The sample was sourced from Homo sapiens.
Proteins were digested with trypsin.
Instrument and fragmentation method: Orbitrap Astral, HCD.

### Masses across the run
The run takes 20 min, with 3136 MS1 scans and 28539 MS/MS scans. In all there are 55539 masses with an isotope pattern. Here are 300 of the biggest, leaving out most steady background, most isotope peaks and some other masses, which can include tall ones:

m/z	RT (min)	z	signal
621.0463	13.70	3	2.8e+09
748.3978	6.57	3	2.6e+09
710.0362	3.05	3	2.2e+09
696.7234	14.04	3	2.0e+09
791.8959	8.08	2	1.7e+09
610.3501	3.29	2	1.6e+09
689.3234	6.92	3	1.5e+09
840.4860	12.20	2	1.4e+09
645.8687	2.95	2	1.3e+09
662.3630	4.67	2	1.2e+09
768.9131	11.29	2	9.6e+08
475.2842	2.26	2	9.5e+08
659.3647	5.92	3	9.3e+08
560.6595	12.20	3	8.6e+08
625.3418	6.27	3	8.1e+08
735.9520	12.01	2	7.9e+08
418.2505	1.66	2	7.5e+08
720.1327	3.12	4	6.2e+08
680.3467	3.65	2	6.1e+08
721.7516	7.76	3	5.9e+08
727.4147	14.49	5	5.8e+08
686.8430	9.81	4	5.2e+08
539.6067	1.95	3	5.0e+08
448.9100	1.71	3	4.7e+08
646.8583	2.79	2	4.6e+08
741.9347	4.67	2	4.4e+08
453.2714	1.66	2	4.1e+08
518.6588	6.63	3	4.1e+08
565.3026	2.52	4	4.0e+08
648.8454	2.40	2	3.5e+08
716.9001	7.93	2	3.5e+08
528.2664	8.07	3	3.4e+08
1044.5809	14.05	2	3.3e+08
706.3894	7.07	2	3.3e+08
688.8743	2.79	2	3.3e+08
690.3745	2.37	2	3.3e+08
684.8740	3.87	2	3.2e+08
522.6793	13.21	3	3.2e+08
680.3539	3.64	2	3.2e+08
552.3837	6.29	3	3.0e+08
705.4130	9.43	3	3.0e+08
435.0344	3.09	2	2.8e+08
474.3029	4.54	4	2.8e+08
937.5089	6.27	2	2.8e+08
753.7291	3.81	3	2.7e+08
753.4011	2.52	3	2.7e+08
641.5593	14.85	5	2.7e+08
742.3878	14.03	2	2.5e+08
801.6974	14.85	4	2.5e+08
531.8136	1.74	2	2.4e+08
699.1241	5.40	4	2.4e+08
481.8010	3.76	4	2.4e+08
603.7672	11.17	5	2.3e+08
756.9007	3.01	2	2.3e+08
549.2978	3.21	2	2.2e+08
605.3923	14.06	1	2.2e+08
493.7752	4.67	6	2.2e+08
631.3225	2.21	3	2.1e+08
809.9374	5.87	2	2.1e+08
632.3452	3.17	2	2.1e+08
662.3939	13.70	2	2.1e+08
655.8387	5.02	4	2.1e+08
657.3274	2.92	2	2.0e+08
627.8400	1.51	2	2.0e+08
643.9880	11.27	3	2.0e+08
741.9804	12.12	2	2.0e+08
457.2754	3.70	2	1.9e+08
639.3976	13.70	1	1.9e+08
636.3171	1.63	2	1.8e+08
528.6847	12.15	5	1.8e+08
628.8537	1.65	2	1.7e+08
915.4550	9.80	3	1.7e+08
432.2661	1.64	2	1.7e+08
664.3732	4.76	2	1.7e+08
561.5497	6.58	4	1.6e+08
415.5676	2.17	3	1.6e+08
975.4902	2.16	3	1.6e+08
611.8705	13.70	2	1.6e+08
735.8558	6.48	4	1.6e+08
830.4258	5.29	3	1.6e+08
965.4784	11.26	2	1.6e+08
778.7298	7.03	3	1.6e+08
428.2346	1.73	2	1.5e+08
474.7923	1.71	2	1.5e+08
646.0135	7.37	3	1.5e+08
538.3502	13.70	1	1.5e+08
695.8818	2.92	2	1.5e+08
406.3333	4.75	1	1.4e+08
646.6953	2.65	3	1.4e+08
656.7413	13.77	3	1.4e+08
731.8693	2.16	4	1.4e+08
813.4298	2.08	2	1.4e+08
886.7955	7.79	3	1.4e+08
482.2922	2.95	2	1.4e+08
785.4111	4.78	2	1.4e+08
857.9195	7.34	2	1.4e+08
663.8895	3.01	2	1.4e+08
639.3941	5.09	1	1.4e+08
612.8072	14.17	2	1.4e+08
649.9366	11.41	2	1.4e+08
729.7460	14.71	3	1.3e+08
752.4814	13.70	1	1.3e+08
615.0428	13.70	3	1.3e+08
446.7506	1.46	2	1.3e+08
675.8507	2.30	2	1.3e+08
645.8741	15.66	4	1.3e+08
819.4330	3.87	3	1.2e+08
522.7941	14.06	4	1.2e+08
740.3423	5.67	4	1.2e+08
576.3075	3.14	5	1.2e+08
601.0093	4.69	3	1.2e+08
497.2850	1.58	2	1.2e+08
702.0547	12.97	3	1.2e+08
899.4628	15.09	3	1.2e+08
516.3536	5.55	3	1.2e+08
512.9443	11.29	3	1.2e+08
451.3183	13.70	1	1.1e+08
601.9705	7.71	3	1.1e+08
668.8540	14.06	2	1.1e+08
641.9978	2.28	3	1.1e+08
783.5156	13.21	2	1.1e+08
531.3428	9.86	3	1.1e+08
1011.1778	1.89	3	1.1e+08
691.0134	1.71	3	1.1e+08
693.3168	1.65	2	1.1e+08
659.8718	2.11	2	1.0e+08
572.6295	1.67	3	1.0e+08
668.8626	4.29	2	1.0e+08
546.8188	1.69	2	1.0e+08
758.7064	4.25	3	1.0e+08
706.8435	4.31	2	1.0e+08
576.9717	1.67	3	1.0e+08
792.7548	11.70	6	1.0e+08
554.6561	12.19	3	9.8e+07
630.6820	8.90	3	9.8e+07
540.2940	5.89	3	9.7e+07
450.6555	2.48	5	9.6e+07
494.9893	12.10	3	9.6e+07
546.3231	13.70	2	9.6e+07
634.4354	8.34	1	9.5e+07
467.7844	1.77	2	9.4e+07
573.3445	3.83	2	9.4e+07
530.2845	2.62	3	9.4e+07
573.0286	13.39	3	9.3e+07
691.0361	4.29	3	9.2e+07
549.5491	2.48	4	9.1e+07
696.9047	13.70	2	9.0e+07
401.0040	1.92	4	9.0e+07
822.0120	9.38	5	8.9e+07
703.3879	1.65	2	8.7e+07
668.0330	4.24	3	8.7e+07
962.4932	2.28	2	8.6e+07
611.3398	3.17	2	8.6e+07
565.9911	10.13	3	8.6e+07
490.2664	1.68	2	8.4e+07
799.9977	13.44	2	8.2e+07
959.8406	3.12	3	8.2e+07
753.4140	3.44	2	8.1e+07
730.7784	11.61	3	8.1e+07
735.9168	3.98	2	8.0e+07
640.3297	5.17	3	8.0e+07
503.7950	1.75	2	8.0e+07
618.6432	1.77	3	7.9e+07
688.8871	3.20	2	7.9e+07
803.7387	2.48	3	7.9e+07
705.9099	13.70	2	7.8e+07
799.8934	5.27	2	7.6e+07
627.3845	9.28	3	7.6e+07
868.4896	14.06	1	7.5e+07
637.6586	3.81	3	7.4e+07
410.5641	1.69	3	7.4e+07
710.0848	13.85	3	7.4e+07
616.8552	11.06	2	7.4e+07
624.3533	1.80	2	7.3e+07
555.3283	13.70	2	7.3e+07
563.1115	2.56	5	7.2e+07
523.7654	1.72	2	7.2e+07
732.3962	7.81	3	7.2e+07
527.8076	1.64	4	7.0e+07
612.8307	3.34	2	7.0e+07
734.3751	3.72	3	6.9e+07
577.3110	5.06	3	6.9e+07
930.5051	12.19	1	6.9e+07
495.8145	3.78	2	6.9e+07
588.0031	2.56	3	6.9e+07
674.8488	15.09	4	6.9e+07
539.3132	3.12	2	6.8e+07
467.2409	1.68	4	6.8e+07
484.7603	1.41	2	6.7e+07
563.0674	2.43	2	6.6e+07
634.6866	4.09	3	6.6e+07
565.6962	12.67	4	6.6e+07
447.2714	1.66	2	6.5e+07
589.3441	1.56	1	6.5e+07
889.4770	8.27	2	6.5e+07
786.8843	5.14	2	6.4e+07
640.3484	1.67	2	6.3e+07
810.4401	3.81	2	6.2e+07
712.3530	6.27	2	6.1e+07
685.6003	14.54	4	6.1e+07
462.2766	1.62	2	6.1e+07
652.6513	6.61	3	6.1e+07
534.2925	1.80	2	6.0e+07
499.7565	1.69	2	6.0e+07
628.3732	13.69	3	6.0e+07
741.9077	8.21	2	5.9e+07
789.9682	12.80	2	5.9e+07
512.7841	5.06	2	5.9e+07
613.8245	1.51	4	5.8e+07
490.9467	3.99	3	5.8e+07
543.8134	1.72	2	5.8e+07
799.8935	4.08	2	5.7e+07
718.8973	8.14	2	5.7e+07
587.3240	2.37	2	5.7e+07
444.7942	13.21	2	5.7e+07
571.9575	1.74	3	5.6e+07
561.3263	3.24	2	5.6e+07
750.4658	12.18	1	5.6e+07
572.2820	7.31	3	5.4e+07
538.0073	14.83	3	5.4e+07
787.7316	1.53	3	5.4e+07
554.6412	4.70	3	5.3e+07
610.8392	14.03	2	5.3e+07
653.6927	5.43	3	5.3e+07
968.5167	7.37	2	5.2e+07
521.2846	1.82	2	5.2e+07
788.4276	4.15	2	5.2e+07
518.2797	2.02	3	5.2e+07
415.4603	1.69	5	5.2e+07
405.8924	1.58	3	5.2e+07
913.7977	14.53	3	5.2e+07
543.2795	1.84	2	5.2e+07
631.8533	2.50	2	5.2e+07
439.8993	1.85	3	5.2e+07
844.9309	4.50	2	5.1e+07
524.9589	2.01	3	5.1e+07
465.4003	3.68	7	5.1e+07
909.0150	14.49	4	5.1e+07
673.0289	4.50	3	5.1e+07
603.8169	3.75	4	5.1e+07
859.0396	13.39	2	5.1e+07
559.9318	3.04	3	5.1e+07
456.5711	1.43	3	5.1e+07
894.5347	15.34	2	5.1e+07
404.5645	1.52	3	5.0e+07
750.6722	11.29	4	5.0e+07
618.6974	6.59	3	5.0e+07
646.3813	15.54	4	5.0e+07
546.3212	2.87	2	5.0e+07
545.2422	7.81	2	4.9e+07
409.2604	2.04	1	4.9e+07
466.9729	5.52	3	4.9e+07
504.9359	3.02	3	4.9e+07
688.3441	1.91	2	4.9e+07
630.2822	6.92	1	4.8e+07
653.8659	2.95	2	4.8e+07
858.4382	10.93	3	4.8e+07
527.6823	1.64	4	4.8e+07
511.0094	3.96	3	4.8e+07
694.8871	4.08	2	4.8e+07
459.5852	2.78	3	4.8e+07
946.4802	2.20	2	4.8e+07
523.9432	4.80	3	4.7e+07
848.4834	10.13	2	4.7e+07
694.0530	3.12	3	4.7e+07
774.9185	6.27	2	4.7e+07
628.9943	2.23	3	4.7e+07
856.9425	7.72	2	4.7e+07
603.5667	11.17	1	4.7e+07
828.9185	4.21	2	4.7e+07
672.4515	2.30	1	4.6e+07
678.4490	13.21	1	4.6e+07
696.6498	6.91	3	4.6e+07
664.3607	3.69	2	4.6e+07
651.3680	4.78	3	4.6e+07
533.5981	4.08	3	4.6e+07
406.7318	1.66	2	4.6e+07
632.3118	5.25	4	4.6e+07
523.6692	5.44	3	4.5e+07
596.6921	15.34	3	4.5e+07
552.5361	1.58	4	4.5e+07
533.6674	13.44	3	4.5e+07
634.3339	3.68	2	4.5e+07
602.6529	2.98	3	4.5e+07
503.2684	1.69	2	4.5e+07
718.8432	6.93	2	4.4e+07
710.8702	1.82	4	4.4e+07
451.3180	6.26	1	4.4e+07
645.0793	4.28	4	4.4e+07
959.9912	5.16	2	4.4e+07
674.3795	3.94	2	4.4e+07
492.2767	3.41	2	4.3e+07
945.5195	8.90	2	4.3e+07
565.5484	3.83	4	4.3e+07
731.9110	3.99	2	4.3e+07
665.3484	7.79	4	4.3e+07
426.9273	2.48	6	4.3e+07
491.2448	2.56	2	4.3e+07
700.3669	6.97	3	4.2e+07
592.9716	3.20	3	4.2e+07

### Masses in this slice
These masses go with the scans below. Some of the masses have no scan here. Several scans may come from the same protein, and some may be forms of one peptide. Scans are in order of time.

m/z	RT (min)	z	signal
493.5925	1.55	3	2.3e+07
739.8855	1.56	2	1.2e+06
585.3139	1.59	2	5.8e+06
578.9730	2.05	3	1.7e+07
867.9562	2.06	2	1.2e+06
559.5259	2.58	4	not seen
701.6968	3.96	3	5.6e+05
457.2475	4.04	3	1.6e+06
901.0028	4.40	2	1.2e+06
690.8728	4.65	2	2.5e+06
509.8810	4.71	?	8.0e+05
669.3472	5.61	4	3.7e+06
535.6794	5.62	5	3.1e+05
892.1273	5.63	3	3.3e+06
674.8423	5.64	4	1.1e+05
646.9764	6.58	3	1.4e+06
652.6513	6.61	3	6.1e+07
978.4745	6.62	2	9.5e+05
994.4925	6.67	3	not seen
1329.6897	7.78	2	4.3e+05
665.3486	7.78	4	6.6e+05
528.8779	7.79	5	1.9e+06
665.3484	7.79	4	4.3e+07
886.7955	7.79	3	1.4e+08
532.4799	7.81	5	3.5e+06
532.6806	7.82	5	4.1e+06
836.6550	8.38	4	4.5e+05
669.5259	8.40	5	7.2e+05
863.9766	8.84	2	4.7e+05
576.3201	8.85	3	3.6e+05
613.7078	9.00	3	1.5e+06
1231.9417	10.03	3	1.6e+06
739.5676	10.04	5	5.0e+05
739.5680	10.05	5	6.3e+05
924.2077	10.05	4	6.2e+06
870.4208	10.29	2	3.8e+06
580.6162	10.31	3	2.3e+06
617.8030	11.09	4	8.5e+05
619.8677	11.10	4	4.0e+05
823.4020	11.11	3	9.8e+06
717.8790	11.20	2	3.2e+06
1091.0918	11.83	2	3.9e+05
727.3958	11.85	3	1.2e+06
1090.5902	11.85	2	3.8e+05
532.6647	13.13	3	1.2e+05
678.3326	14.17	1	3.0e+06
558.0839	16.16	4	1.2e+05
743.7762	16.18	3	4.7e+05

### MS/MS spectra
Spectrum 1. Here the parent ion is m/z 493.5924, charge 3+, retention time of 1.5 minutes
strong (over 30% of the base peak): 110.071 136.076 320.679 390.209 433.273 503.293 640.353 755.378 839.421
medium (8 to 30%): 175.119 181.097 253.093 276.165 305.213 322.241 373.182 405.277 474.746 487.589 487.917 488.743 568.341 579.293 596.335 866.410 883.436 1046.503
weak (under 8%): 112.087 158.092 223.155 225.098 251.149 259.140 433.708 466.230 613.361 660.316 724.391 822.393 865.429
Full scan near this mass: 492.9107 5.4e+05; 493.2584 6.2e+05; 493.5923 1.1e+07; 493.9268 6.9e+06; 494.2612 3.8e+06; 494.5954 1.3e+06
Potential peptides: {"(+304.21)-QYQDHLNTR": 0.99}
From: Spectrin beta chain, erythrocytic (SPTB, P11277)
Marked peaks: {"110.071": "immonium H", "112.087": "immonium R-NH3", "136.076": "immonium Y", "158.092": "y(1)-NH3", "175.119": "y(1)", "223.155": "internal-HL-CO", "225.098": "internal-DH-CO", "251.149": "internal-HL", "253.093": "internal-DH", "259.140": "y(2)-NH3", "276.165": "y(2)", "305.213": "tag ion", "320.679": "y(5)²⁺", "373.182": "y(3)-NH3", "390.209": "y(3)", "405.277": "a(1)", "433.273": "b(1)", "433.708": "y(7)-NH3²⁺", "487.589": "p-H2O³⁺", "487.917": "p-NH3³⁺", "488.743": "b(5)²⁺", "503.293": "y(4)", "568.341": "a(2)", "596.335": "b(2)", "640.353": "y(5)", "724.391": "b(3)", "755.378": "y(6)", "822.393": "b(4)-NH3", "839.421": "b(4)", "865.429": "y(7)-H2O", "866.410": "y(7)-NH3", "883.436": "y(7)", "1046.503": "y(8)"}

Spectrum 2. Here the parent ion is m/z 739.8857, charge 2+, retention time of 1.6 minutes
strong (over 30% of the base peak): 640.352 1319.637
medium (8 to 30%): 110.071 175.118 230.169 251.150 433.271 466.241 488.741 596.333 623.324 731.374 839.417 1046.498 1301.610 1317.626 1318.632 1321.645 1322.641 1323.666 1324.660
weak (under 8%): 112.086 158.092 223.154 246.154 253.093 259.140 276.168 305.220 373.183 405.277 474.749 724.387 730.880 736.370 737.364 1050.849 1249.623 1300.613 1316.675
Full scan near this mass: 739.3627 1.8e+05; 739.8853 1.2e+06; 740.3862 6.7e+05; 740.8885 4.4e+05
Same neutral mass as scan 1, in a different charge state and at about the same time. Recurring here: scan 1's b(2), b(3), b(4), b(5)²⁺, y(1), y(2), y(5) and y(8).
Potential peptides: {"(+304.21)-QYQDHLNTR": 0.99}
From: Spectrin beta chain, erythrocytic (SPTB, P11277)
Marked peaks: {"110.071": "immonium H", "112.086": "immonium R-NH3", "158.092": "y(1)-NH3", "175.118": "y(1)", "223.154": "internal-HL-CO", "251.150": "internal-HL", "253.093": "internal-DH", "259.140": "y(2)-NH3", "276.168": "y(2)", "373.183": "y(3)-NH3", "405.277": "a(1)", "433.271": "b(1)", "466.241": "internal-HLNT", "488.741": "b(5)²⁺", "596.333": "b(2)", "623.324": "y(5)-NH3", "640.352": "y(5)", "724.387": "b(3)", "730.880": "p-H2O²⁺", "731.374": "p-NH3²⁺", "737.364": "y(6)-H2O", "839.417": "b(4)", "1046.498": "y(8)"}

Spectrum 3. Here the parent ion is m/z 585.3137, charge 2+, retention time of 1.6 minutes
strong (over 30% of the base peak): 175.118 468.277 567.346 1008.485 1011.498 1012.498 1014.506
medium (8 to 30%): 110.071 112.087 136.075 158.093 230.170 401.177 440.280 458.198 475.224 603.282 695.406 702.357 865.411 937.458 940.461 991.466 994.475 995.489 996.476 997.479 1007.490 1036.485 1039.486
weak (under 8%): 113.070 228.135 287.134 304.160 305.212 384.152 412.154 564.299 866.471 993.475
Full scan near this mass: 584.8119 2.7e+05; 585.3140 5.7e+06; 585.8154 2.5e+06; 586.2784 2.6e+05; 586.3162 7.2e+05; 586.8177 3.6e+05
Potential peptides: {"(+304.21)-YVQGNER": 0.98}
From: Collagen alpha-1(IV) chain (COL4A1, P02462)
Marked peaks: {"112.087": "immonium R-NH3", "136.075": "immonium Y", "158.093": "y(1)-NH3", "175.118": "y(1)", "287.134": "y(2)-NH3", "304.160": "y(2)", "305.212": "tag ion", "401.177": "y(3)-NH3", "440.280": "a(1)", "458.198": "y(4)-NH3", "468.277": "b(1)", "475.224": "y(4)", "567.346": "b(2)", "603.282": "y(5)", "695.406": "b(3)", "702.357": "y(6)", "866.471": "b(5)"}

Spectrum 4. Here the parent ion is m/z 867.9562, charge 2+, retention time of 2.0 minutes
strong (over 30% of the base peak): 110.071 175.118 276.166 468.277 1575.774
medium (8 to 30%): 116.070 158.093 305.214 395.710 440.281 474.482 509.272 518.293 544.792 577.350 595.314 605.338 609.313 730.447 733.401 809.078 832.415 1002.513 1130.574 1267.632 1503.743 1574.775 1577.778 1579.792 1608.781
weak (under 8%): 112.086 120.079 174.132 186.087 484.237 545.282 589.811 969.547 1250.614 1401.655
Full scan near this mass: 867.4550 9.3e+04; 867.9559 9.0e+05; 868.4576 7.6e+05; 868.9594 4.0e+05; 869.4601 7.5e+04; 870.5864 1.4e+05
Potential peptides: {"(+304.21)-YHQGINAEIETR": 0.99}
From: Spectrin beta chain, erythrocytic (SPTB, P11277)
Marked peaks: {"110.071": "immonium H", "112.086": "immonium R-NH3", "158.093": "y(1)-NH3", "175.118": "y(1)", "186.087": "internal-QG", "276.166": "y(2)", "305.214": "tag ion", "440.281": "a(1)", "468.277": "b(1)", "509.272": "b(6)²⁺", "518.293": "y(4)", "544.792": "b(7)²⁺", "605.338": "b(2)", "609.313": "b(8)²⁺", "733.401": "b(3)", "832.415": "y(7)", "1002.513": "y(9)", "1130.574": "y(10)", "1250.614": "y(11)-NH3", "1267.632": "y(11)"}

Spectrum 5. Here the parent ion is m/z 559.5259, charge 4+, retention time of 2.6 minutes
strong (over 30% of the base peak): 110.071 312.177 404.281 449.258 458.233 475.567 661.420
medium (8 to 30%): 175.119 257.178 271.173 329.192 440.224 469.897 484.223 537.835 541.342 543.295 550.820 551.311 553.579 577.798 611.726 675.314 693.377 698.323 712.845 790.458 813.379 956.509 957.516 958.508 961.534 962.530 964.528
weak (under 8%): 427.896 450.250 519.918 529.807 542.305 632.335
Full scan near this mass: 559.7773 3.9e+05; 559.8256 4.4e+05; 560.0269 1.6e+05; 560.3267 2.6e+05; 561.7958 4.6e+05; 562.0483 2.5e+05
Potential peptides: {"(+304.21)-VHLENMGSHDIVDGN(+0.98)HR": 0.99}
From: Spectrin beta chain, non-erythrocytic 1 (SPTBN1, Q01082) (or a close relative)
Marked peaks: {"110.071": "immonium H", "175.119": "y(1)", "271.173": "b(2)²⁺", "312.177": "y(2)", "404.281": "b(1)", "449.258": "b(5)²⁺", "475.567": "b(10)³⁺", "484.223": "y(4)", "541.342": "b(2)", "543.295": "b(7)²⁺", "577.798": "b(8)-H2O²⁺", "698.323": "y(6)", "712.845": "b(10)²⁺"}

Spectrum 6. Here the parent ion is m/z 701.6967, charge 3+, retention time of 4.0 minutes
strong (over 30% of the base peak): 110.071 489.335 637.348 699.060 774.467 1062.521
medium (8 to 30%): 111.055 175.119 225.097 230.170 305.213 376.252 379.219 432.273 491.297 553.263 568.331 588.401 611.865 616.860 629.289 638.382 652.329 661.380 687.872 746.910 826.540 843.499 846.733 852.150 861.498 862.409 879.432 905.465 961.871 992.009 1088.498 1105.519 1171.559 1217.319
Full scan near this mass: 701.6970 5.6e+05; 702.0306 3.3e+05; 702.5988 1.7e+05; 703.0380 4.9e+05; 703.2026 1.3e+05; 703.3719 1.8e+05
Potential peptides: {"(+304.21)-ALVADSHPESERISMR isolated at M+1": 0.65, "something else": 0.35}
From: Spectrin beta chain, non-erythrocytic 1 (SPTBN1, Q01082), if the peptide is right
Marked peaks: {"110.071": "immonium H", "175.119": "y(1)", "305.213": "tag ion", "376.252": "b(1)", "489.335": "b(2)", "588.401": "b(3)", "774.467": "b(5)", "861.498": "b(6)"}

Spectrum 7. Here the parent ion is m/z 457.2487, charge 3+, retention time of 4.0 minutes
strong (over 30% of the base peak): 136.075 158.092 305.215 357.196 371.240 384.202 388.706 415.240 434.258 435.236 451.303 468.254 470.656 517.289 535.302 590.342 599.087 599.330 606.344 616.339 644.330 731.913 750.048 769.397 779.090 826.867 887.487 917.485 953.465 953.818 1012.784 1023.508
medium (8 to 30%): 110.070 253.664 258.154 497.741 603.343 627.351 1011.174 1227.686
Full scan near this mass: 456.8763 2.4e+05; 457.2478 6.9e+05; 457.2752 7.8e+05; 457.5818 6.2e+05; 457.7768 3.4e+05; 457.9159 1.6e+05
Potential peptides: {"(+304.21)-ETASELLM(+15.99)R": 0.95}
From: Spectrin beta chain, non-erythrocytic 1 (SPTBN1, Q01082)
Marked peaks: {"158.092": "y(1)-NH3", "258.154": "y(2)-CH4SO", "305.215": "tag ion", "371.240": "y(3)-CH4SO", "434.258": "b(1)", "435.236": "y(3)", "517.289": "b(2)-H2O", "535.302": "b(2)", "606.344": "b(3)", "917.485": "b(6)-H2O"}

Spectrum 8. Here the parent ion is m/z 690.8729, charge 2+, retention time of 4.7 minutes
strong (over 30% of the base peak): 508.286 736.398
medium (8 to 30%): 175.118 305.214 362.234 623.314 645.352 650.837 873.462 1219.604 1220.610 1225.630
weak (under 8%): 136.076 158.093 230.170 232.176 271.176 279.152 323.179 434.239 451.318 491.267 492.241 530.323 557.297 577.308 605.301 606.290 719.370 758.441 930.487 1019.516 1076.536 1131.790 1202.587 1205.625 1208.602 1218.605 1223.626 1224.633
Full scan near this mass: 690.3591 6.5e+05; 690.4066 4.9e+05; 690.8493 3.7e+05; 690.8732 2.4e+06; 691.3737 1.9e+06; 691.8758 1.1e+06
Potential peptides: {"(+304.21)-GPADIN(+0.98)GYIR": 0.99}
From: Inactive phospholipase C-like protein 1 (PLCL1, Q15111)
Marked peaks: {"136.076": "immonium Y", "158.093": "y(1)-NH3", "175.118": "y(1)", "271.176": "y(2)-NH3", "305.214": "tag ion", "362.234": "b(1)", "434.239": "y(3)-NH3", "508.286": "y(4)", "530.323": "b(3)", "606.290": "y(5)-NH3", "623.314": "y(5)", "645.352": "b(4)", "719.370": "y(6)-NH3", "736.398": "y(6)", "758.441": "b(5)", "873.462": "b(6)", "930.487": "b(7)", "1019.516": "y(9)"}

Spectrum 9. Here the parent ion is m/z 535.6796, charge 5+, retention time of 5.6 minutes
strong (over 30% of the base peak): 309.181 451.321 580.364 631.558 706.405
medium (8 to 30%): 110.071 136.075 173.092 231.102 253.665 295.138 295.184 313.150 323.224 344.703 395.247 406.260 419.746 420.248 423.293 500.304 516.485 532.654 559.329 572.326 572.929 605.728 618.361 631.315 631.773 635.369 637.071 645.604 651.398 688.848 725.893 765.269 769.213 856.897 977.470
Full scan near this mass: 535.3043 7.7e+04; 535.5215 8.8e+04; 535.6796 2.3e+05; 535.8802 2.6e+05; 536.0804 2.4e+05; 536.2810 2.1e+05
Potential peptides: {"(+304.21)-TQTAIASEDM(+15.99)PNTLTEAEK(+304.21)": 0.90}
From: Spectrin beta chain, non-erythrocytic 1 (SPTBN1, Q01082)
Marked peaks: {"295.138": "internal-PNT-H2O", "313.150": "internal-PNT", "406.260": "b(1)", "451.321": "y(1)", "580.364": "y(2)", "635.369": "b(3)", "651.398": "y(3)", "706.405": "b(4)"}

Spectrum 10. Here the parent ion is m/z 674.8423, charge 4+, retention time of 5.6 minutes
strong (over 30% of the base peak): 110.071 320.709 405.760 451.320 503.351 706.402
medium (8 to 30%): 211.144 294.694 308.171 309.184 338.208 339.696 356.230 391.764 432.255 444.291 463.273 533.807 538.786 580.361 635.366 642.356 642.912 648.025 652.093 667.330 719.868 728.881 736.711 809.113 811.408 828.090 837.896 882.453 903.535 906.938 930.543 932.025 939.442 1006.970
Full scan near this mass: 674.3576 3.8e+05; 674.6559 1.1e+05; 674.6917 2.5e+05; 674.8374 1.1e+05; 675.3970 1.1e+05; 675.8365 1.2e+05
Potential peptides: {"(+304.21)-TQTAIASEDM(+15.99)PNTLTEAEK(+304.21) plus a sodium ion in place of a proton (+21.982 Da), site not determined": 0.25, "(+304.21)-TQTAIASEDMP(+15.99)NTLTEAEK(+304.21) with a sodium ion in place of a proton (+21.982 Da); the site is not settled": 0.10, "something else": 0.65}
Too few site-determining ions to place the modification firmly.
From: Spectrin beta chain, non-erythrocytic 1 (SPTBN1, Q01082), if the peptide is right
Marked peaks for the first candidate: {"451.320": "y(1)", "580.361": "y(2)", "635.366": "b(3)", "706.402": "b(4)", "939.442": "y(14)²⁺"}

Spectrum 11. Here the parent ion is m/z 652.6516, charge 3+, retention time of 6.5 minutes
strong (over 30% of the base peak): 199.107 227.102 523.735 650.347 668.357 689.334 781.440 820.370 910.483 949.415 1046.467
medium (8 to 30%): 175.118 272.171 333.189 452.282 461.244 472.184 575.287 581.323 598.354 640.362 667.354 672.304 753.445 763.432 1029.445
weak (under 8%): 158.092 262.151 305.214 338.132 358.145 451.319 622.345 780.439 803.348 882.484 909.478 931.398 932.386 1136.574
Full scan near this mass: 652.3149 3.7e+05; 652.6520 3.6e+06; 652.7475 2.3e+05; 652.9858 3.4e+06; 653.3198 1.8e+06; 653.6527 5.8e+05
Potential peptides: {"(+304.21)-FESLEPEMNNQASR": 0.99}
From: Spectrin beta chain, non-erythrocytic 1 (SPTBN1, Q01082)
Marked peaks: {"158.092": "y(1)-NH3", "175.118": "y(1)", "199.107": "internal-EP-CO", "227.102": "internal-EP", "262.151": "y(2)", "305.214": "tag ion", "333.189": "y(3)", "358.145": "internal-PEM", "452.282": "b(1)", "461.244": "y(4)", "472.184": "internal-PEMN", "523.735": "y(9)²⁺", "575.287": "y(5)", "581.323": "b(2)", "640.362": "a(3)", "650.347": "b(3)-H2O", "668.357": "b(3)", "672.304": "y(6)-NH3", "689.334": "y(6)", "753.445": "a(4)", "763.432": "b(4)-H2O", "781.440": "b(4)", "803.348": "y(7)-NH3", "820.370": "y(7)", "882.484": "a(5)", "910.483": "b(5)", "931.398": "y(8)-H2O", "932.386": "y(8)-NH3", "949.415": "y(8)", "1029.445": "y(9)-NH3", "1046.467": "y(9)", "1136.574": "b(7)"}

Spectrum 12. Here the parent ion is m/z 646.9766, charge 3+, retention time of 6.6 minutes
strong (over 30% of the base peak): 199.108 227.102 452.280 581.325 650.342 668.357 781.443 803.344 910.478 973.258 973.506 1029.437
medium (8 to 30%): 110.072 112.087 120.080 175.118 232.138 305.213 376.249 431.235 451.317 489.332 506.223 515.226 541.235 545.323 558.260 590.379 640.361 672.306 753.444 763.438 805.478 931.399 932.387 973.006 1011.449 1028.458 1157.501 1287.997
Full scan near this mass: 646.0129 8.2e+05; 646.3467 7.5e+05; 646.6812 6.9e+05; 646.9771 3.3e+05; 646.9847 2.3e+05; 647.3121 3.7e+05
Against scan 11, this peptide measures about 17.03 Da lighter. Shared peaks include scan 11's b(1), b(2), b(3), b(4), b(5) and y(1). Moved by the same mass: that scan's y(5) to 558.260, y(6) to 672.306, y(7) to 803.344, y(8) to 932.387, y(9) to 1029.437.
Potential peptides: {"(+304.21)-FESLEPEMNN(-17.03)QASR": 0.55, "(+304.21)-FESLEPEMNNQ(-17.03)ASR": 0.20, "something else": 0.25}
Too few site-determining ions to place the modification firmly.
From: Spectrin beta chain, non-erythrocytic 1 (SPTBN1, Q01082), if the peptide is right
Marked peaks for the first candidate: {"112.087": "immonium R-NH3", "120.080": "immonium F", "175.118": "y(1)", "199.108": "internal-EP-CO", "227.102": "internal-EP", "305.213": "tag ion", "452.280": "b(1)", "506.223": "y(9)-H2O²⁺", "515.226": "y(9)²⁺", "541.235": "y(5)-NH3", "558.260": "y(5)", "581.325": "b(2)", "640.361": "a(3)", "650.342": "b(3)-H2O", "668.357": "b(3)", "672.306": "y(6)", "753.444": "a(4)", "763.438": "b(4)-H2O", "781.443": "b(4)", "803.344": "y(7)", "910.478": "b(5)", "932.387": "y(8)", "1029.437": "y(9)"}

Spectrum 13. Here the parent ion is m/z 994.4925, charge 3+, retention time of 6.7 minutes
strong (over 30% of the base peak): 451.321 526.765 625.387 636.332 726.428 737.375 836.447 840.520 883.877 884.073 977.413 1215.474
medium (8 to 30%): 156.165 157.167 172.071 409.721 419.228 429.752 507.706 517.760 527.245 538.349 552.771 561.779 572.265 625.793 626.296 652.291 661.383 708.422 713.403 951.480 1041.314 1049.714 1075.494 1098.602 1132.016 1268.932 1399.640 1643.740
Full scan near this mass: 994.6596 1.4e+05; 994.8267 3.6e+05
Potential peptides: {"(+304.21)-MAETVDTSEMVN(+0.98)GATEQRTSSK(+304.21)": 0.80, "(+304.21)-MAETVDTSEMVNGATEQ(+0.98)RTSSK(+304.21)": 0.10}
From: Spectrin beta chain, non-erythrocytic 1 (SPTBN1, Q01082)
Marked peaks for the first candidate: {"451.321": "y(1)", "538.349": "y(2)", "625.387": "y(3)", "636.332": "b(3)", "708.422": "y(4)-H2O", "726.428": "y(4)", "737.375": "b(4)", "836.447": "b(5)", "951.480": "b(6)", "1399.640": "b(10)"}

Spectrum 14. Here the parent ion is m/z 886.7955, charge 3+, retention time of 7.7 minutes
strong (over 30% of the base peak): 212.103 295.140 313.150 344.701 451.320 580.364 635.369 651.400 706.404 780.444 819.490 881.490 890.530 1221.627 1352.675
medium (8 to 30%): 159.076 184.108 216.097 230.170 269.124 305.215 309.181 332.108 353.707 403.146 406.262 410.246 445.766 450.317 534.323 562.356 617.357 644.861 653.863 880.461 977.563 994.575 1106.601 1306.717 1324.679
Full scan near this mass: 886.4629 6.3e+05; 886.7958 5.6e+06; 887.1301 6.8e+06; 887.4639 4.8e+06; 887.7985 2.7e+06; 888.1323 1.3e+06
Compared with scan 9, the neutral mass is about 16.00 Da lighter. The peaks in common include scan 9's b(1), b(3), b(4), y(1), y(2) and y(3).
Potential peptides: {"(+304.21)-TQTAIASEDMPNTLTEAEK(+304.21)": 0.99}
From: Spectrin beta chain, non-erythrocytic 1 (SPTBN1, Q01082)
Marked peaks: {"159.076": "internal-AS", "184.108": "internal-PN-CO", "212.103": "internal-PN", "216.097": "internal-NT", "295.140": "internal-PNT-H2O", "305.215": "tag ion", "313.150": "internal-PNT", "332.108": "internal-SED", "403.146": "internal-ASED", "406.262": "b(1)", "451.320": "y(1)", "534.323": "b(2)", "562.356": "y(2)-H2O", "580.364": "y(2)", "617.357": "b(3)-H2O", "635.369": "b(3)", "644.861": "y(9)-H2O²⁺", "651.400": "y(3)", "653.863": "y(9)²⁺", "706.404": "b(4)", "780.444": "y(4)", "819.490": "b(5)", "881.490": "y(5)", "890.530": "b(6)", "977.563": "b(7)", "994.575": "y(6)", "1106.601": "b(8)", "1221.627": "b(9)", "1306.717": "y(9)", "1324.679": "a(10)", "1352.675": "b(10)"}

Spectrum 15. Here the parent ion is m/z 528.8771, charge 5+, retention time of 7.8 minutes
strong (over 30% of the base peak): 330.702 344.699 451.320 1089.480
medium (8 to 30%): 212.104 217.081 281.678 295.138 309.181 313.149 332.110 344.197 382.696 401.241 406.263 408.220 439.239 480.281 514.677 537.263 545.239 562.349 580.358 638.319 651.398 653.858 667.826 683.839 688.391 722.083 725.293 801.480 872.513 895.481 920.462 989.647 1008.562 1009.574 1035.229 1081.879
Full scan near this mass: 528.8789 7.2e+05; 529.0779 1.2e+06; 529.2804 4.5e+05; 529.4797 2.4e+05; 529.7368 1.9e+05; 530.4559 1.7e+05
Potential peptides: {"(+304.21)-TQT(-18.01)AIASEDMPNTLTEAEK(+304.21)": 0.35, "something else": 0.65}
From: Spectrin beta chain, non-erythrocytic 1 (SPTBN1, Q01082), if the peptide is right
Marked peaks: {"281.678": "y(2)-H2O²⁺", "295.138": "internal-PNT-H2O", "313.149": "internal-PNT", "332.110": "internal-SED", "406.263": "b(1)", "451.320": "y(1)", "562.349": "y(2)-H2O", "580.358": "y(2)", "651.398": "y(3)", "653.858": "y(9)²⁺", "688.391": "b(4)", "801.480": "b(5)", "872.513": "b(6)", "920.462": "y(14)²⁺"}

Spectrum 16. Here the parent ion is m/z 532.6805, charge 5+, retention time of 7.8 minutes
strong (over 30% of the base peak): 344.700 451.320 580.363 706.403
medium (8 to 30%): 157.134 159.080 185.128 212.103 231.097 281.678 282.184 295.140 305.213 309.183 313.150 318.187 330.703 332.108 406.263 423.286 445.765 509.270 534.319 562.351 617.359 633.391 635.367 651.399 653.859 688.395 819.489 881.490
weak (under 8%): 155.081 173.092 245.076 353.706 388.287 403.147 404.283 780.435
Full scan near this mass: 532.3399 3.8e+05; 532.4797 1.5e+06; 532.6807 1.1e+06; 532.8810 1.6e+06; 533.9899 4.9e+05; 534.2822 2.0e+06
Potential peptides: {"(+304.21)-TQTAIASEDMPNTLTEAEK(+304.21) isolated at M+1": 0.99}
From: Spectrin beta chain, non-erythrocytic 1 (SPTBN1, Q01082)
Marked peaks: {"155.081": "internal-TA-H2O", "157.134": "internal-AI-CO", "173.092": "internal-TA", "185.128": "internal-AI", "212.103": "internal-PN", "231.097": "internal-TE", "245.076": "internal-ED", "281.678": "y(2)-H2O²⁺", "295.140": "internal-PNT-H2O", "305.213": "tag ion", "313.150": "internal-PNT", "332.108": "internal-SED", "403.147": "internal-ASED", "406.263": "b(1)", "451.320": "y(1)", "534.319": "b(2)", "562.351": "y(2)-H2O", "580.363": "y(2)", "617.359": "b(3)-H2O", "633.391": "y(3)-H2O", "635.367": "b(3)", "651.399": "y(3)", "653.859": "y(9)²⁺", "688.395": "b(4)-H2O", "706.403": "b(4)", "780.435": "y(4)", "819.489": "b(5)", "881.490": "y(5)"}

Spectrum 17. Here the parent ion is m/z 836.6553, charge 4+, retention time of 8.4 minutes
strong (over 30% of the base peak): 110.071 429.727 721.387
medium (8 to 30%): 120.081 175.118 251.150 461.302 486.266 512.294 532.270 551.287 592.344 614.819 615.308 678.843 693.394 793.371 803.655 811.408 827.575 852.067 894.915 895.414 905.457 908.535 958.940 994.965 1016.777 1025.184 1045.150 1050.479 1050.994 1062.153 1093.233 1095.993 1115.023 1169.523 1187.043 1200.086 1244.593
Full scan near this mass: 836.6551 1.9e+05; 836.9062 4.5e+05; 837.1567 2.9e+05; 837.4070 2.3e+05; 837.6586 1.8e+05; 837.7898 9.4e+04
Potential peptides: {"(+304.21)-GVMEHLEQQAQGFPEEFRDSPDVTHR": 0.99}
From: Spectrin beta chain, erythrocytic (SPTB, P11277)
Marked peaks: {"110.071": "immonium H", "120.081": "immonium F", "175.118": "y(1)", "251.150": "internal-HL", "429.727": "b(5)²⁺", "461.302": "b(2)", "486.266": "b(6)²⁺", "512.294": "y(4)", "592.344": "b(3)", "614.819": "b(8)²⁺", "615.308": "y(10)²⁺", "678.843": "b(9)²⁺", "693.394": "a(4)", "721.387": "b(4)", "811.408": "y(7)", "894.915": "y(15)²⁺", "895.414": "y(15)²⁺ isotope", "958.940": "y(16)²⁺", "1187.043": "y(20)²⁺"}

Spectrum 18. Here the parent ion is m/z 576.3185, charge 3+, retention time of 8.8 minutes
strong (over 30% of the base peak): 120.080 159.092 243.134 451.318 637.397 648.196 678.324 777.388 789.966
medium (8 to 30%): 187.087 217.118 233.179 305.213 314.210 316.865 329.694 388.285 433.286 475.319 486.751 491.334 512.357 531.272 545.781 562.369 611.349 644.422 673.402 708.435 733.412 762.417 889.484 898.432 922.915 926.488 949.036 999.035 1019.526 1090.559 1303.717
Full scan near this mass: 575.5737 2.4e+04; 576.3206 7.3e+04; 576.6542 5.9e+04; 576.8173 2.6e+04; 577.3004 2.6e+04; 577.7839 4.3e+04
Potential peptides: {"(+304.21)-EN(+0.98)EVLEAWK(+304.21)": 0.95}
From: Spectrin beta chain, non-erythrocytic 1 (SPTBN1, Q01082)
Marked peaks: {"159.092": "immonium W", "305.213": "tag ion", "451.318": "y(1)", "531.272": "b(2)-H2O", "637.397": "y(2)", "678.324": "b(3)", "708.435": "y(3)", "777.388": "b(4)", "1019.526": "b(6)", "1090.559": "b(7)"}

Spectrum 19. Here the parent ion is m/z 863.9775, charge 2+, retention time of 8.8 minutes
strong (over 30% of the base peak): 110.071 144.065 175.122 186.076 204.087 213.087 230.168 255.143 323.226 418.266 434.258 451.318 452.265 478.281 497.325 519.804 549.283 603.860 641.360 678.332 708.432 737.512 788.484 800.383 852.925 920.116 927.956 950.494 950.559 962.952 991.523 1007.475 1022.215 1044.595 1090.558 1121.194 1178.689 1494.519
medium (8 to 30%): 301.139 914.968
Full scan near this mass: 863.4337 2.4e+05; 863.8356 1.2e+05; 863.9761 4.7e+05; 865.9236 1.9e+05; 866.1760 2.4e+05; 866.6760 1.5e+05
Same neutral mass as scan 18, in a different charge state and at about the same time. The peaks in common include that scan's b(3), b(7), y(1) and y(3).
Potential peptides: {"(+304.21)-EN(+0.98)EVLEAWK(+304.21)": 0.99}
From: Spectrin beta chain, non-erythrocytic 1 (SPTBN1, Q01082)
Marked peaks: {"434.258": "b(1)", "451.318": "y(1)", "549.283": "b(2)", "678.332": "b(3)", "708.432": "y(3)", "950.559": "y(5)", "1090.558": "b(7)", "1178.689": "y(7)"}

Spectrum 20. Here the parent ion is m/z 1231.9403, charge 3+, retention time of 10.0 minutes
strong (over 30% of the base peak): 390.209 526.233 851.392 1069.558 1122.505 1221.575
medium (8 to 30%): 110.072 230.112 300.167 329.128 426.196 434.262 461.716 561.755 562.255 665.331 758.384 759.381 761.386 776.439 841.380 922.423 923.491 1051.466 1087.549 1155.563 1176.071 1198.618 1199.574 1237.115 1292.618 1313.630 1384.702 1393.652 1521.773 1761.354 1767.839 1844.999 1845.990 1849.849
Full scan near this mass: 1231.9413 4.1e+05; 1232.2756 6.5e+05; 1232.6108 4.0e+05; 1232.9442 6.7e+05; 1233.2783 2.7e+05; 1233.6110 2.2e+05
Potential peptides: {"(+304.21)-EAC(+57.02)GEAEAVATQC(+57.02)PAPLIHSVEPLTGPVDGGTR": 0.99}
From: Plexin-B1 (PLXNB1, O43157)
Marked peaks: {"110.072": "immonium H", "230.112": "internal-TQ", "329.128": "internal-C(+57.02)PA", "390.209": "y(4)", "426.196": "internal-PVDGG", "434.262": "b(1)", "665.331": "b(3)", "758.384": "y(8)", "761.386": "y(15)²⁺", "851.392": "b(5)", "922.423": "b(6)", "1051.466": "b(7)", "1069.558": "y(11)", "1122.505": "b(8)", "1155.563": "b(19)²⁺", "1198.618": "y(12)", "1221.575": "b(9)", "1237.115": "y(24)²⁺", "1292.618": "b(10)", "1384.702": "y(14)", "1393.652": "b(11)", "1521.773": "y(15)", "1844.999": "y(18)", "1845.990": "y(18) isotope", "1849.849": "b(15)"}

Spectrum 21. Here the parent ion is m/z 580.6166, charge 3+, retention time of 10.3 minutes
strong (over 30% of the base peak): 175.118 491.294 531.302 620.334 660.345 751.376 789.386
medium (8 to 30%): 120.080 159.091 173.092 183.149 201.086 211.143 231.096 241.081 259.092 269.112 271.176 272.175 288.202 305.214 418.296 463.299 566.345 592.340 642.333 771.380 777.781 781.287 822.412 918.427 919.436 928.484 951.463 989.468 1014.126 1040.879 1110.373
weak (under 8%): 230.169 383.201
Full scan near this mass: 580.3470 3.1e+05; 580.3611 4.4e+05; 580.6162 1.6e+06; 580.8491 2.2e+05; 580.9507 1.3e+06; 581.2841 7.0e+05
Potential peptides: {"(+304.21)-WEMAEEEGWIR": 0.99}
From: Spectrin beta chain, non-erythrocytic 1 (SPTBN1, Q01082)
Marked peaks: {"159.091": "immonium W", "173.092": "internal-AE-CO", "175.118": "y(1)", "201.086": "internal-AE", "231.096": "internal-EE-CO", "241.081": "internal-EE-H2O", "259.092": "internal-EE", "271.176": "y(2)-NH3", "288.202": "y(2)", "305.214": "tag ion", "463.299": "a(1)", "491.294": "b(1)", "531.302": "y(4)", "592.340": "a(2)", "620.334": "b(2)", "642.333": "y(5)-H2O", "660.345": "y(5)", "751.376": "b(3)", "771.380": "y(6)-H2O", "789.386": "y(6)", "822.412": "b(4)", "918.427": "y(7)", "951.463": "b(5)", "989.468": "y(8)"}

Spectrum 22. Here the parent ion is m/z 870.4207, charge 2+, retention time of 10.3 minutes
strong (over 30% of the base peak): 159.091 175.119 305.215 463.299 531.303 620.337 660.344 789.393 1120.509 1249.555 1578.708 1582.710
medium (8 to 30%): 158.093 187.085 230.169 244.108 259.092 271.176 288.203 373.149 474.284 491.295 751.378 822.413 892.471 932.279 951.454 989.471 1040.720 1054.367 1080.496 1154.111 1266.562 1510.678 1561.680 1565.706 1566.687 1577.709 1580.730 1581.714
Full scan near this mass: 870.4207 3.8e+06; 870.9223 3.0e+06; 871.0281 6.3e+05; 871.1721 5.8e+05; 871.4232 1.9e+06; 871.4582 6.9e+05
The same neutral mass as scan 21, in a different charge state and at about the same time. The peaks in common include that scan's b(4), b(5), y(1), y(2), y(4), y(5), y(6) and y(8).
Potential peptides: {"(+304.21)-WEMAEEEGWIR": 0.99}
From: Spectrin beta chain, non-erythrocytic 1 (SPTBN1, Q01082)
Marked peaks: {"158.093": "y(1)-NH3", "159.091": "immonium W", "175.119": "y(1)", "244.108": "internal-GW", "259.092": "internal-EE", "271.176": "y(2)-NH3", "288.203": "y(2)", "305.215": "tag ion", "373.149": "internal-EGW", "463.299": "a(1)", "474.284": "y(3)", "491.295": "b(1)", "531.303": "y(4)", "620.337": "b(2)", "660.344": "y(5)", "751.378": "b(3)", "789.393": "y(6)", "822.413": "b(4)", "951.454": "b(5)", "989.471": "y(8)", "1080.496": "b(6)", "1120.509": "y(9)", "1249.555": "y(10)", "1266.562": "b(8)", "1565.706": "b(10)"}

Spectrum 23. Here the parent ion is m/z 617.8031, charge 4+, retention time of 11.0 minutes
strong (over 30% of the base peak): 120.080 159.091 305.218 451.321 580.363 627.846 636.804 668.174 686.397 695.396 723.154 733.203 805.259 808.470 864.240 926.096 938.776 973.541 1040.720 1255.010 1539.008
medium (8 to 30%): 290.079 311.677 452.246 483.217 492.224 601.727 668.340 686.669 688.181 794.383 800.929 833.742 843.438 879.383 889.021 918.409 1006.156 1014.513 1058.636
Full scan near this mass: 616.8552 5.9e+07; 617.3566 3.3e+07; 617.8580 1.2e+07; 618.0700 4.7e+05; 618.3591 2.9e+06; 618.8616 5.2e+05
Potential peptides: {"(+304.21)-M(+15.99)FSEADAC(+57.02)ELWIDEK(+304.21)": 0.90}
From: Spectrin beta chain, non-erythrocytic 1 (SPTBN1, Q01082)
Marked peaks: {"120.080": "immonium F", "159.091": "immonium W", "451.321": "y(1)", "452.246": "b(1)", "580.363": "y(2)", "668.340": "b(3)-H2O", "695.396": "y(3)", "808.470": "y(4)"}

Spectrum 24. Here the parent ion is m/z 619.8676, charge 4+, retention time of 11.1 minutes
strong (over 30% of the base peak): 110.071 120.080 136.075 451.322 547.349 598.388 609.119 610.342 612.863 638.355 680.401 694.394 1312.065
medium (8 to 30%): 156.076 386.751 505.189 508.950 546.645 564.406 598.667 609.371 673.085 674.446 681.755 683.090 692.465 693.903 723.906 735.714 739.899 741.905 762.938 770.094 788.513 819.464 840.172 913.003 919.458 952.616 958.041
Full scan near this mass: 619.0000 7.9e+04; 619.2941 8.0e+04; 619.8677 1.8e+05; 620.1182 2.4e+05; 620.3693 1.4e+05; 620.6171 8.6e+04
Potential peptides: {"(+304.21)-K(+304.21)LENMYHLFQLK(+304.21)": 0.99}
From: Spectrin beta chain, erythrocytic (SPTB, P11277)
Marked peaks: {"110.071": "immonium H", "120.080": "immonium F", "136.075": "immonium Y", "451.322": "y(1)", "508.950": "b(7)³⁺", "546.645": "b(8)³⁺", "547.349": "b(4)²⁺", "564.406": "y(2)", "612.863": "b(5)²⁺", "638.355": "b(10)³⁺", "674.446": "y(3)-H2O", "692.465": "y(3)", "694.394": "b(6)²⁺", "762.938": "b(7)²⁺", "819.464": "b(8)²⁺", "952.616": "y(5)"}

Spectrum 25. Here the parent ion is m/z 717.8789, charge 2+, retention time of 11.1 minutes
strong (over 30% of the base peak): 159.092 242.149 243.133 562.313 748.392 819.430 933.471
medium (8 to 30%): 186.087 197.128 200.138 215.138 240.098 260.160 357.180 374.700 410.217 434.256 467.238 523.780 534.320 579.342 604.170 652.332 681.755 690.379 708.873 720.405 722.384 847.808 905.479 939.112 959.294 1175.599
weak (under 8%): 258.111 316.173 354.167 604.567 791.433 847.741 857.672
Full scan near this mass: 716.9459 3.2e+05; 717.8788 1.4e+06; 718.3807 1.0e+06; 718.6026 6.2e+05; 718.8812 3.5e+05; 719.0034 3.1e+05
Potential peptides: {"(+304.21)-EQWANLEQL": 0.99}
From: Spectrin beta chain, non-erythrocytic 1 (SPTBN1, Q01082)
Marked peaks: {"159.092": "immonium W", "186.087": "internal-AN", "242.149": "y(2)-H2O", "243.133": "y(2)-NH3", "260.160": "y(2)", "434.256": "b(1)", "534.320": "a(2)", "562.313": "b(2)", "708.873": "p-H2O²⁺", "748.392": "b(3)", "791.433": "a(4)", "819.430": "b(4)", "905.479": "a(5)", "933.471": "b(5)", "1175.599": "b(7)"}

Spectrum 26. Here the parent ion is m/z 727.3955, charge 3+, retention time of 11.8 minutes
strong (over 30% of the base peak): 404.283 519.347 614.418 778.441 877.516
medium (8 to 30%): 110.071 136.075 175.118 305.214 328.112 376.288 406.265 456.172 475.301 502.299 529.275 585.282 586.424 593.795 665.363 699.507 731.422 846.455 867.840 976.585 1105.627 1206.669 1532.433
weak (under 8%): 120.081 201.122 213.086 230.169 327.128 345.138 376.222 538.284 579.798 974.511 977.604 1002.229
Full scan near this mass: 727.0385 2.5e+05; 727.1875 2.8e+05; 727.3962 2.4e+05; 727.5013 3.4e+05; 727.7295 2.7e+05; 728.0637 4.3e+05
Potential peptides: {"(+304.21)-TLPDDQTEVVIYVVER": 0.99}
From: Nucleoporin p54 (NUP54, Q7Z3B4)
Marked peaks: {"136.075": "immonium Y", "175.118": "y(1)", "213.086": "internal-PD", "305.214": "tag ion", "327.128": "internal-DQT-H2O", "328.112": "internal-PDD", "345.138": "internal-DQT", "376.222": "internal-VIY", "406.265": "b(1)", "456.172": "internal-PDDQ", "502.299": "y(4)", "519.347": "b(2)", "665.363": "y(5)", "731.422": "b(4)", "778.441": "y(6)", "846.455": "b(5)", "877.516": "y(7)", "974.511": "b(6)", "976.585": "y(8)", "1105.627": "y(9)", "1206.669": "y(10)"}

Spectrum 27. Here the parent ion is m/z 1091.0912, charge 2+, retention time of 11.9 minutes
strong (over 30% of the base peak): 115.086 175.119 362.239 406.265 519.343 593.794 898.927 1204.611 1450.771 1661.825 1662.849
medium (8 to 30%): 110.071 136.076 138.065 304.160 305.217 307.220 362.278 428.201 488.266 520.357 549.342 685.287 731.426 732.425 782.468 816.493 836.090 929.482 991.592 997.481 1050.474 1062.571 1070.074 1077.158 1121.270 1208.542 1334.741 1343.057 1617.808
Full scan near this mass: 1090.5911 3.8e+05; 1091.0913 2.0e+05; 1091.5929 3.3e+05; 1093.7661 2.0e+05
Potential peptides: {"(+304.21)-TLPDDQTEVVIYVVER isolated at M+1": 0.90}
From: Nucleoporin p54 (NUP54, Q7Z3B4)
Marked peaks: {"136.076": "immonium Y", "175.119": "y(1)", "304.160": "y(2)", "305.217": "tag ion", "406.265": "b(1)", "519.343": "b(2)", "731.426": "b(4)", "732.425": "b(4) isotope", "1204.611": "b(8)", "1334.741": "y(11)", "1661.825": "y(14)"}

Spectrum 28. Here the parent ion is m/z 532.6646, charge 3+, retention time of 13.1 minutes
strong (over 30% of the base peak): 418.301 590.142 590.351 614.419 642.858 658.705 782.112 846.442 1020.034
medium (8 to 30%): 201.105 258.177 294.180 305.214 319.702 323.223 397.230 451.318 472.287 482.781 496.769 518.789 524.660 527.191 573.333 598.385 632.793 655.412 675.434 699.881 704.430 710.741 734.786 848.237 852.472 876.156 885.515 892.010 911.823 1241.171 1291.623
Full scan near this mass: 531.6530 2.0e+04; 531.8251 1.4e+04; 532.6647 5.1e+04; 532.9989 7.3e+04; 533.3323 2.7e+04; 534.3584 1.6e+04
Potential peptides: {"(+304.21)-IPVPMVGFK(+304.21)": 0.99}
From: Nucleoporin p54 (NUP54, Q7Z3B4)
Marked peaks: {"294.180": "internal-PVP", "305.214": "tag ion", "418.301": "b(1)", "451.318": "y(1)", "598.385": "y(2)", "614.419": "b(3)", "655.412": "y(3)", "885.515": "y(5)"}

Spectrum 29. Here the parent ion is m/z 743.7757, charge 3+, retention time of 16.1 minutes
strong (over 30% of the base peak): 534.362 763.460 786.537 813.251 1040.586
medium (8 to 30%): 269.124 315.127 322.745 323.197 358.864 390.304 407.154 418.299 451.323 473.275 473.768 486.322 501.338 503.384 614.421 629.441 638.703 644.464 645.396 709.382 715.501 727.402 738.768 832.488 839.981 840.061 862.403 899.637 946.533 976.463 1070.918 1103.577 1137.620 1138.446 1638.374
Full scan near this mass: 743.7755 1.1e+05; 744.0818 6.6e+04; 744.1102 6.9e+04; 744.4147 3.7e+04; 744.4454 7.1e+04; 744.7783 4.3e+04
Potential peptides: {"(+304.21)-LLLAALVQDYVQM(+15.99)K(+304.21)": 0.99}
From: Calcitonin (CALCA, P01258) (or a close relative)
Marked peaks: {"390.304": "a(1)", "407.154": "internal-QDY", "418.299": "b(1)", "451.323": "y(1)", "503.384": "a(2)", "534.362": "y(2)-CH4SO", "644.464": "b(3)", "709.382": "y(3)-NH3", "715.501": "b(4)", "786.537": "b(5)", "899.637": "b(6)", "1103.577": "y(6)"}

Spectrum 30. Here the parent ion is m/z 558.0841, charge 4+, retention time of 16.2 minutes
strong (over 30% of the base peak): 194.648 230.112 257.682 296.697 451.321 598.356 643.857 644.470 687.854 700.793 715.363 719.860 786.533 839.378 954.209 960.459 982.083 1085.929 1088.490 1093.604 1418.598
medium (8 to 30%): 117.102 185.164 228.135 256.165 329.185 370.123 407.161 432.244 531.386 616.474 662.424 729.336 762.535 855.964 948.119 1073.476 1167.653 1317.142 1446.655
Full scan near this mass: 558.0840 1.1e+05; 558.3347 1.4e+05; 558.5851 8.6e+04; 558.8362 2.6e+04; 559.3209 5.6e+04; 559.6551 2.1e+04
Same neutral mass as scan 29, in a different charge state and at about the same time. The peaks in common include that scan's b(3), b(5) and y(1).
Potential peptides: {"(+304.21)-LLLAALVQDYVQM(+15.99)K(+304.21)": 0.90}
From: Calcitonin (CALCA, P01258) (or a close relative)
Marked peaks: {"451.321": "y(1)", "531.386": "b(2)", "598.356": "y(2)", "616.474": "a(3)", "644.470": "b(3)", "786.533": "b(5)"}

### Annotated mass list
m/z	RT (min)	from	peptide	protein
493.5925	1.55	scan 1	(+304.21)-QYQDHLNTR	SPTB
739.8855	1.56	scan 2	(+304.21)-QYQDHLNTR	SPTB
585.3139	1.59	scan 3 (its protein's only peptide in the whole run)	(+304.21)-YVQGNER	COL4A1 (rests on one peptide)
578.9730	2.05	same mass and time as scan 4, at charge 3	(+304.21)-YHQGINAEIETR	SPTB
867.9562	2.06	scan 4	(+304.21)-YHQGINAEIETR	SPTB
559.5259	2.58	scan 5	(+304.21)-VHLENMGSHDIVDGN(+0.98)HR	SPTBN1 (or a close relative)
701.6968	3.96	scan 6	(+304.21)-ALVADSHPESERISMR isolated at M+1 (uncertain)	SPTBN1, if the peptide is right
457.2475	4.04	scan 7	(+304.21)-ETASELLM(+15.99)R	SPTBN1
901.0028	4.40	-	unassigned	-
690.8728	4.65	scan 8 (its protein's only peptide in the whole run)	(+304.21)-GPADIN(+0.98)GYIR	PLCL1 (rests on one peptide)
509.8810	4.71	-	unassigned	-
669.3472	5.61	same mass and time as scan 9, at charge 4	(+304.21)-TQTAIASEDM(+15.99)PNTLTEAEK(+304.21)	SPTBN1
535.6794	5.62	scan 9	(+304.21)-TQTAIASEDM(+15.99)PNTLTEAEK(+304.21)	SPTBN1
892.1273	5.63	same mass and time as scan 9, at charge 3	(+304.21)-TQTAIASEDM(+15.99)PNTLTEAEK(+304.21)	SPTBN1
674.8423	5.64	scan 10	(+304.21)-TQTAIASEDM(+15.99)PNTLTEAEK(+304.21), carrying a sodium ion in place of a proton (+21.982 Da) at an undetermined site (only a guess)	SPTBN1, if the peptide is right
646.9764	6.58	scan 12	(+304.21)-FESLEPEMNN(-17.03)QASR (uncertain)	SPTBN1, if the peptide is right
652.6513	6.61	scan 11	(+304.21)-FESLEPEMNNQASR	SPTBN1
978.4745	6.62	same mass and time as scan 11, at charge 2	(+304.21)-FESLEPEMNNQASR	SPTBN1
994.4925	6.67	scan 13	(+304.21)-MAETVDTSEMVN(+0.98)GATEQRTSSK(+304.21) (uncertain)	SPTBN1
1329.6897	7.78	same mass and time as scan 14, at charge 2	(+304.21)-TQTAIASEDMPNTLTEAEK(+304.21)	SPTBN1
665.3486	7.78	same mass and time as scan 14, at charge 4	(+304.21)-TQTAIASEDMPNTLTEAEK(+304.21)	SPTBN1
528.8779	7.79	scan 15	(+304.21)-TQT(-18.01)AIASEDMPNTLTEAEK(+304.21) (only a guess)	SPTBN1, if the peptide is right
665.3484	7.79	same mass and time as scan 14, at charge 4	(+304.21)-TQTAIASEDMPNTLTEAEK(+304.21)	SPTBN1
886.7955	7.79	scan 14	(+304.21)-TQTAIASEDMPNTLTEAEK(+304.21)	SPTBN1
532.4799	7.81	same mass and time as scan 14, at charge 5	(+304.21)-TQTAIASEDMPNTLTEAEK(+304.21)	SPTBN1
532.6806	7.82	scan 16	(+304.21)-TQTAIASEDMPNTLTEAEK(+304.21) isolated at M+1	SPTBN1
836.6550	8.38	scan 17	(+304.21)-GVMEHLEQQAQGFPEEFRDSPDVTHR	SPTB
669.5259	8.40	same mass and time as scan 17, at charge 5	(+304.21)-GVMEHLEQQAQGFPEEFRDSPDVTHR	SPTB
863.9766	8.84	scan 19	(+304.21)-EN(+0.98)EVLEAWK(+304.21)	SPTBN1
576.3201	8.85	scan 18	(+304.21)-EN(+0.98)EVLEAWK(+304.21)	SPTBN1
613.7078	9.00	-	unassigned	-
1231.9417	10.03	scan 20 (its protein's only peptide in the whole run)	(+304.21)-EAC(+57.02)GEAEAVATQC(+57.02)PAPLIHSVEPLTGPVDGGTR	PLXNB1 (rests on one peptide)
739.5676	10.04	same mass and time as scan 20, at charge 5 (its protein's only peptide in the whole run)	(+304.21)-EAC(+57.02)GEAEAVATQC(+57.02)PAPLIHSVEPLTGPVDGGTR	PLXNB1 (rests on one peptide)
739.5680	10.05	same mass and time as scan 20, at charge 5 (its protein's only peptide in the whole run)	(+304.21)-EAC(+57.02)GEAEAVATQC(+57.02)PAPLIHSVEPLTGPVDGGTR	PLXNB1 (rests on one peptide)
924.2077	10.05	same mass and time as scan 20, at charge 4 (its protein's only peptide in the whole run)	(+304.21)-EAC(+57.02)GEAEAVATQC(+57.02)PAPLIHSVEPLTGPVDGGTR	PLXNB1 (rests on one peptide)
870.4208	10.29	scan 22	(+304.21)-WEMAEEEGWIR	SPTBN1
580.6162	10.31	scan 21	(+304.21)-WEMAEEEGWIR	SPTBN1
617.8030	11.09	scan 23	(+304.21)-M(+15.99)FSEADAC(+57.02)ELWIDEK(+304.21)	SPTBN1
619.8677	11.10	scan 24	(+304.21)-K(+304.21)LENMYHLFQLK(+304.21)	SPTB
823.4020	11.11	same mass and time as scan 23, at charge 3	(+304.21)-M(+15.99)FSEADAC(+57.02)ELWIDEK(+304.21)	SPTBN1
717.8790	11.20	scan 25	(+304.21)-EQWANLEQL	SPTBN1
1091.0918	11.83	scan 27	(+304.21)-TLPDDQTEVVIYVVER isolated at M+1	NUP54
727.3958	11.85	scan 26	(+304.21)-TLPDDQTEVVIYVVER	NUP54
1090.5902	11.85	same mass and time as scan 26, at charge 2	(+304.21)-TLPDDQTEVVIYVVER	NUP54
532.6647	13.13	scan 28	(+304.21)-IPVPMVGFK(+304.21)	NUP54
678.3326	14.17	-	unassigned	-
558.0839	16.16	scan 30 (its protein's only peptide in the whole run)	(+304.21)-LLLAALVQDYVQM(+15.99)K(+304.21)	CALCA (or a close relative) (rests on one peptide)
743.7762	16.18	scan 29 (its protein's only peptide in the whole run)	(+304.21)-LLLAALVQDYVQM(+15.99)K(+304.21)	CALCA (or a close relative) (rests on one peptide)

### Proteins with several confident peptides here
- Scans 1, 2, 4, 17 and 24: 4 peptides of Spectrin beta chain, erythrocytic (SPTB, P11277). These scans cover residues 797-822, 927-935, 1685-1696 and 1944-1955 of its 2137 residues.
- Scans 5, 7, 9, 11, 13, 14, 16, 18, 19, 21, 22, 23 and 25: 9 peptides of Spectrin beta chain, non-erythrocytic 1 (SPTBN1, Q01082). These scans cover residues 128-144, 645-655, 724-732, 854-868, 891-904, 1081-1099, 1262-1270, 1886-1894 and 2141-2162 of its 2364 residues. 1 of the peptides could also come from a close relative. Scans 6, 10, 12 and 15 may belong here too.
- Scans 26, 27 and 28: 2 peptides of Nucleoporin p54 (NUP54, Q7Z3B4). These scans cover residues 232-247 and 323-331 of its 507 residues.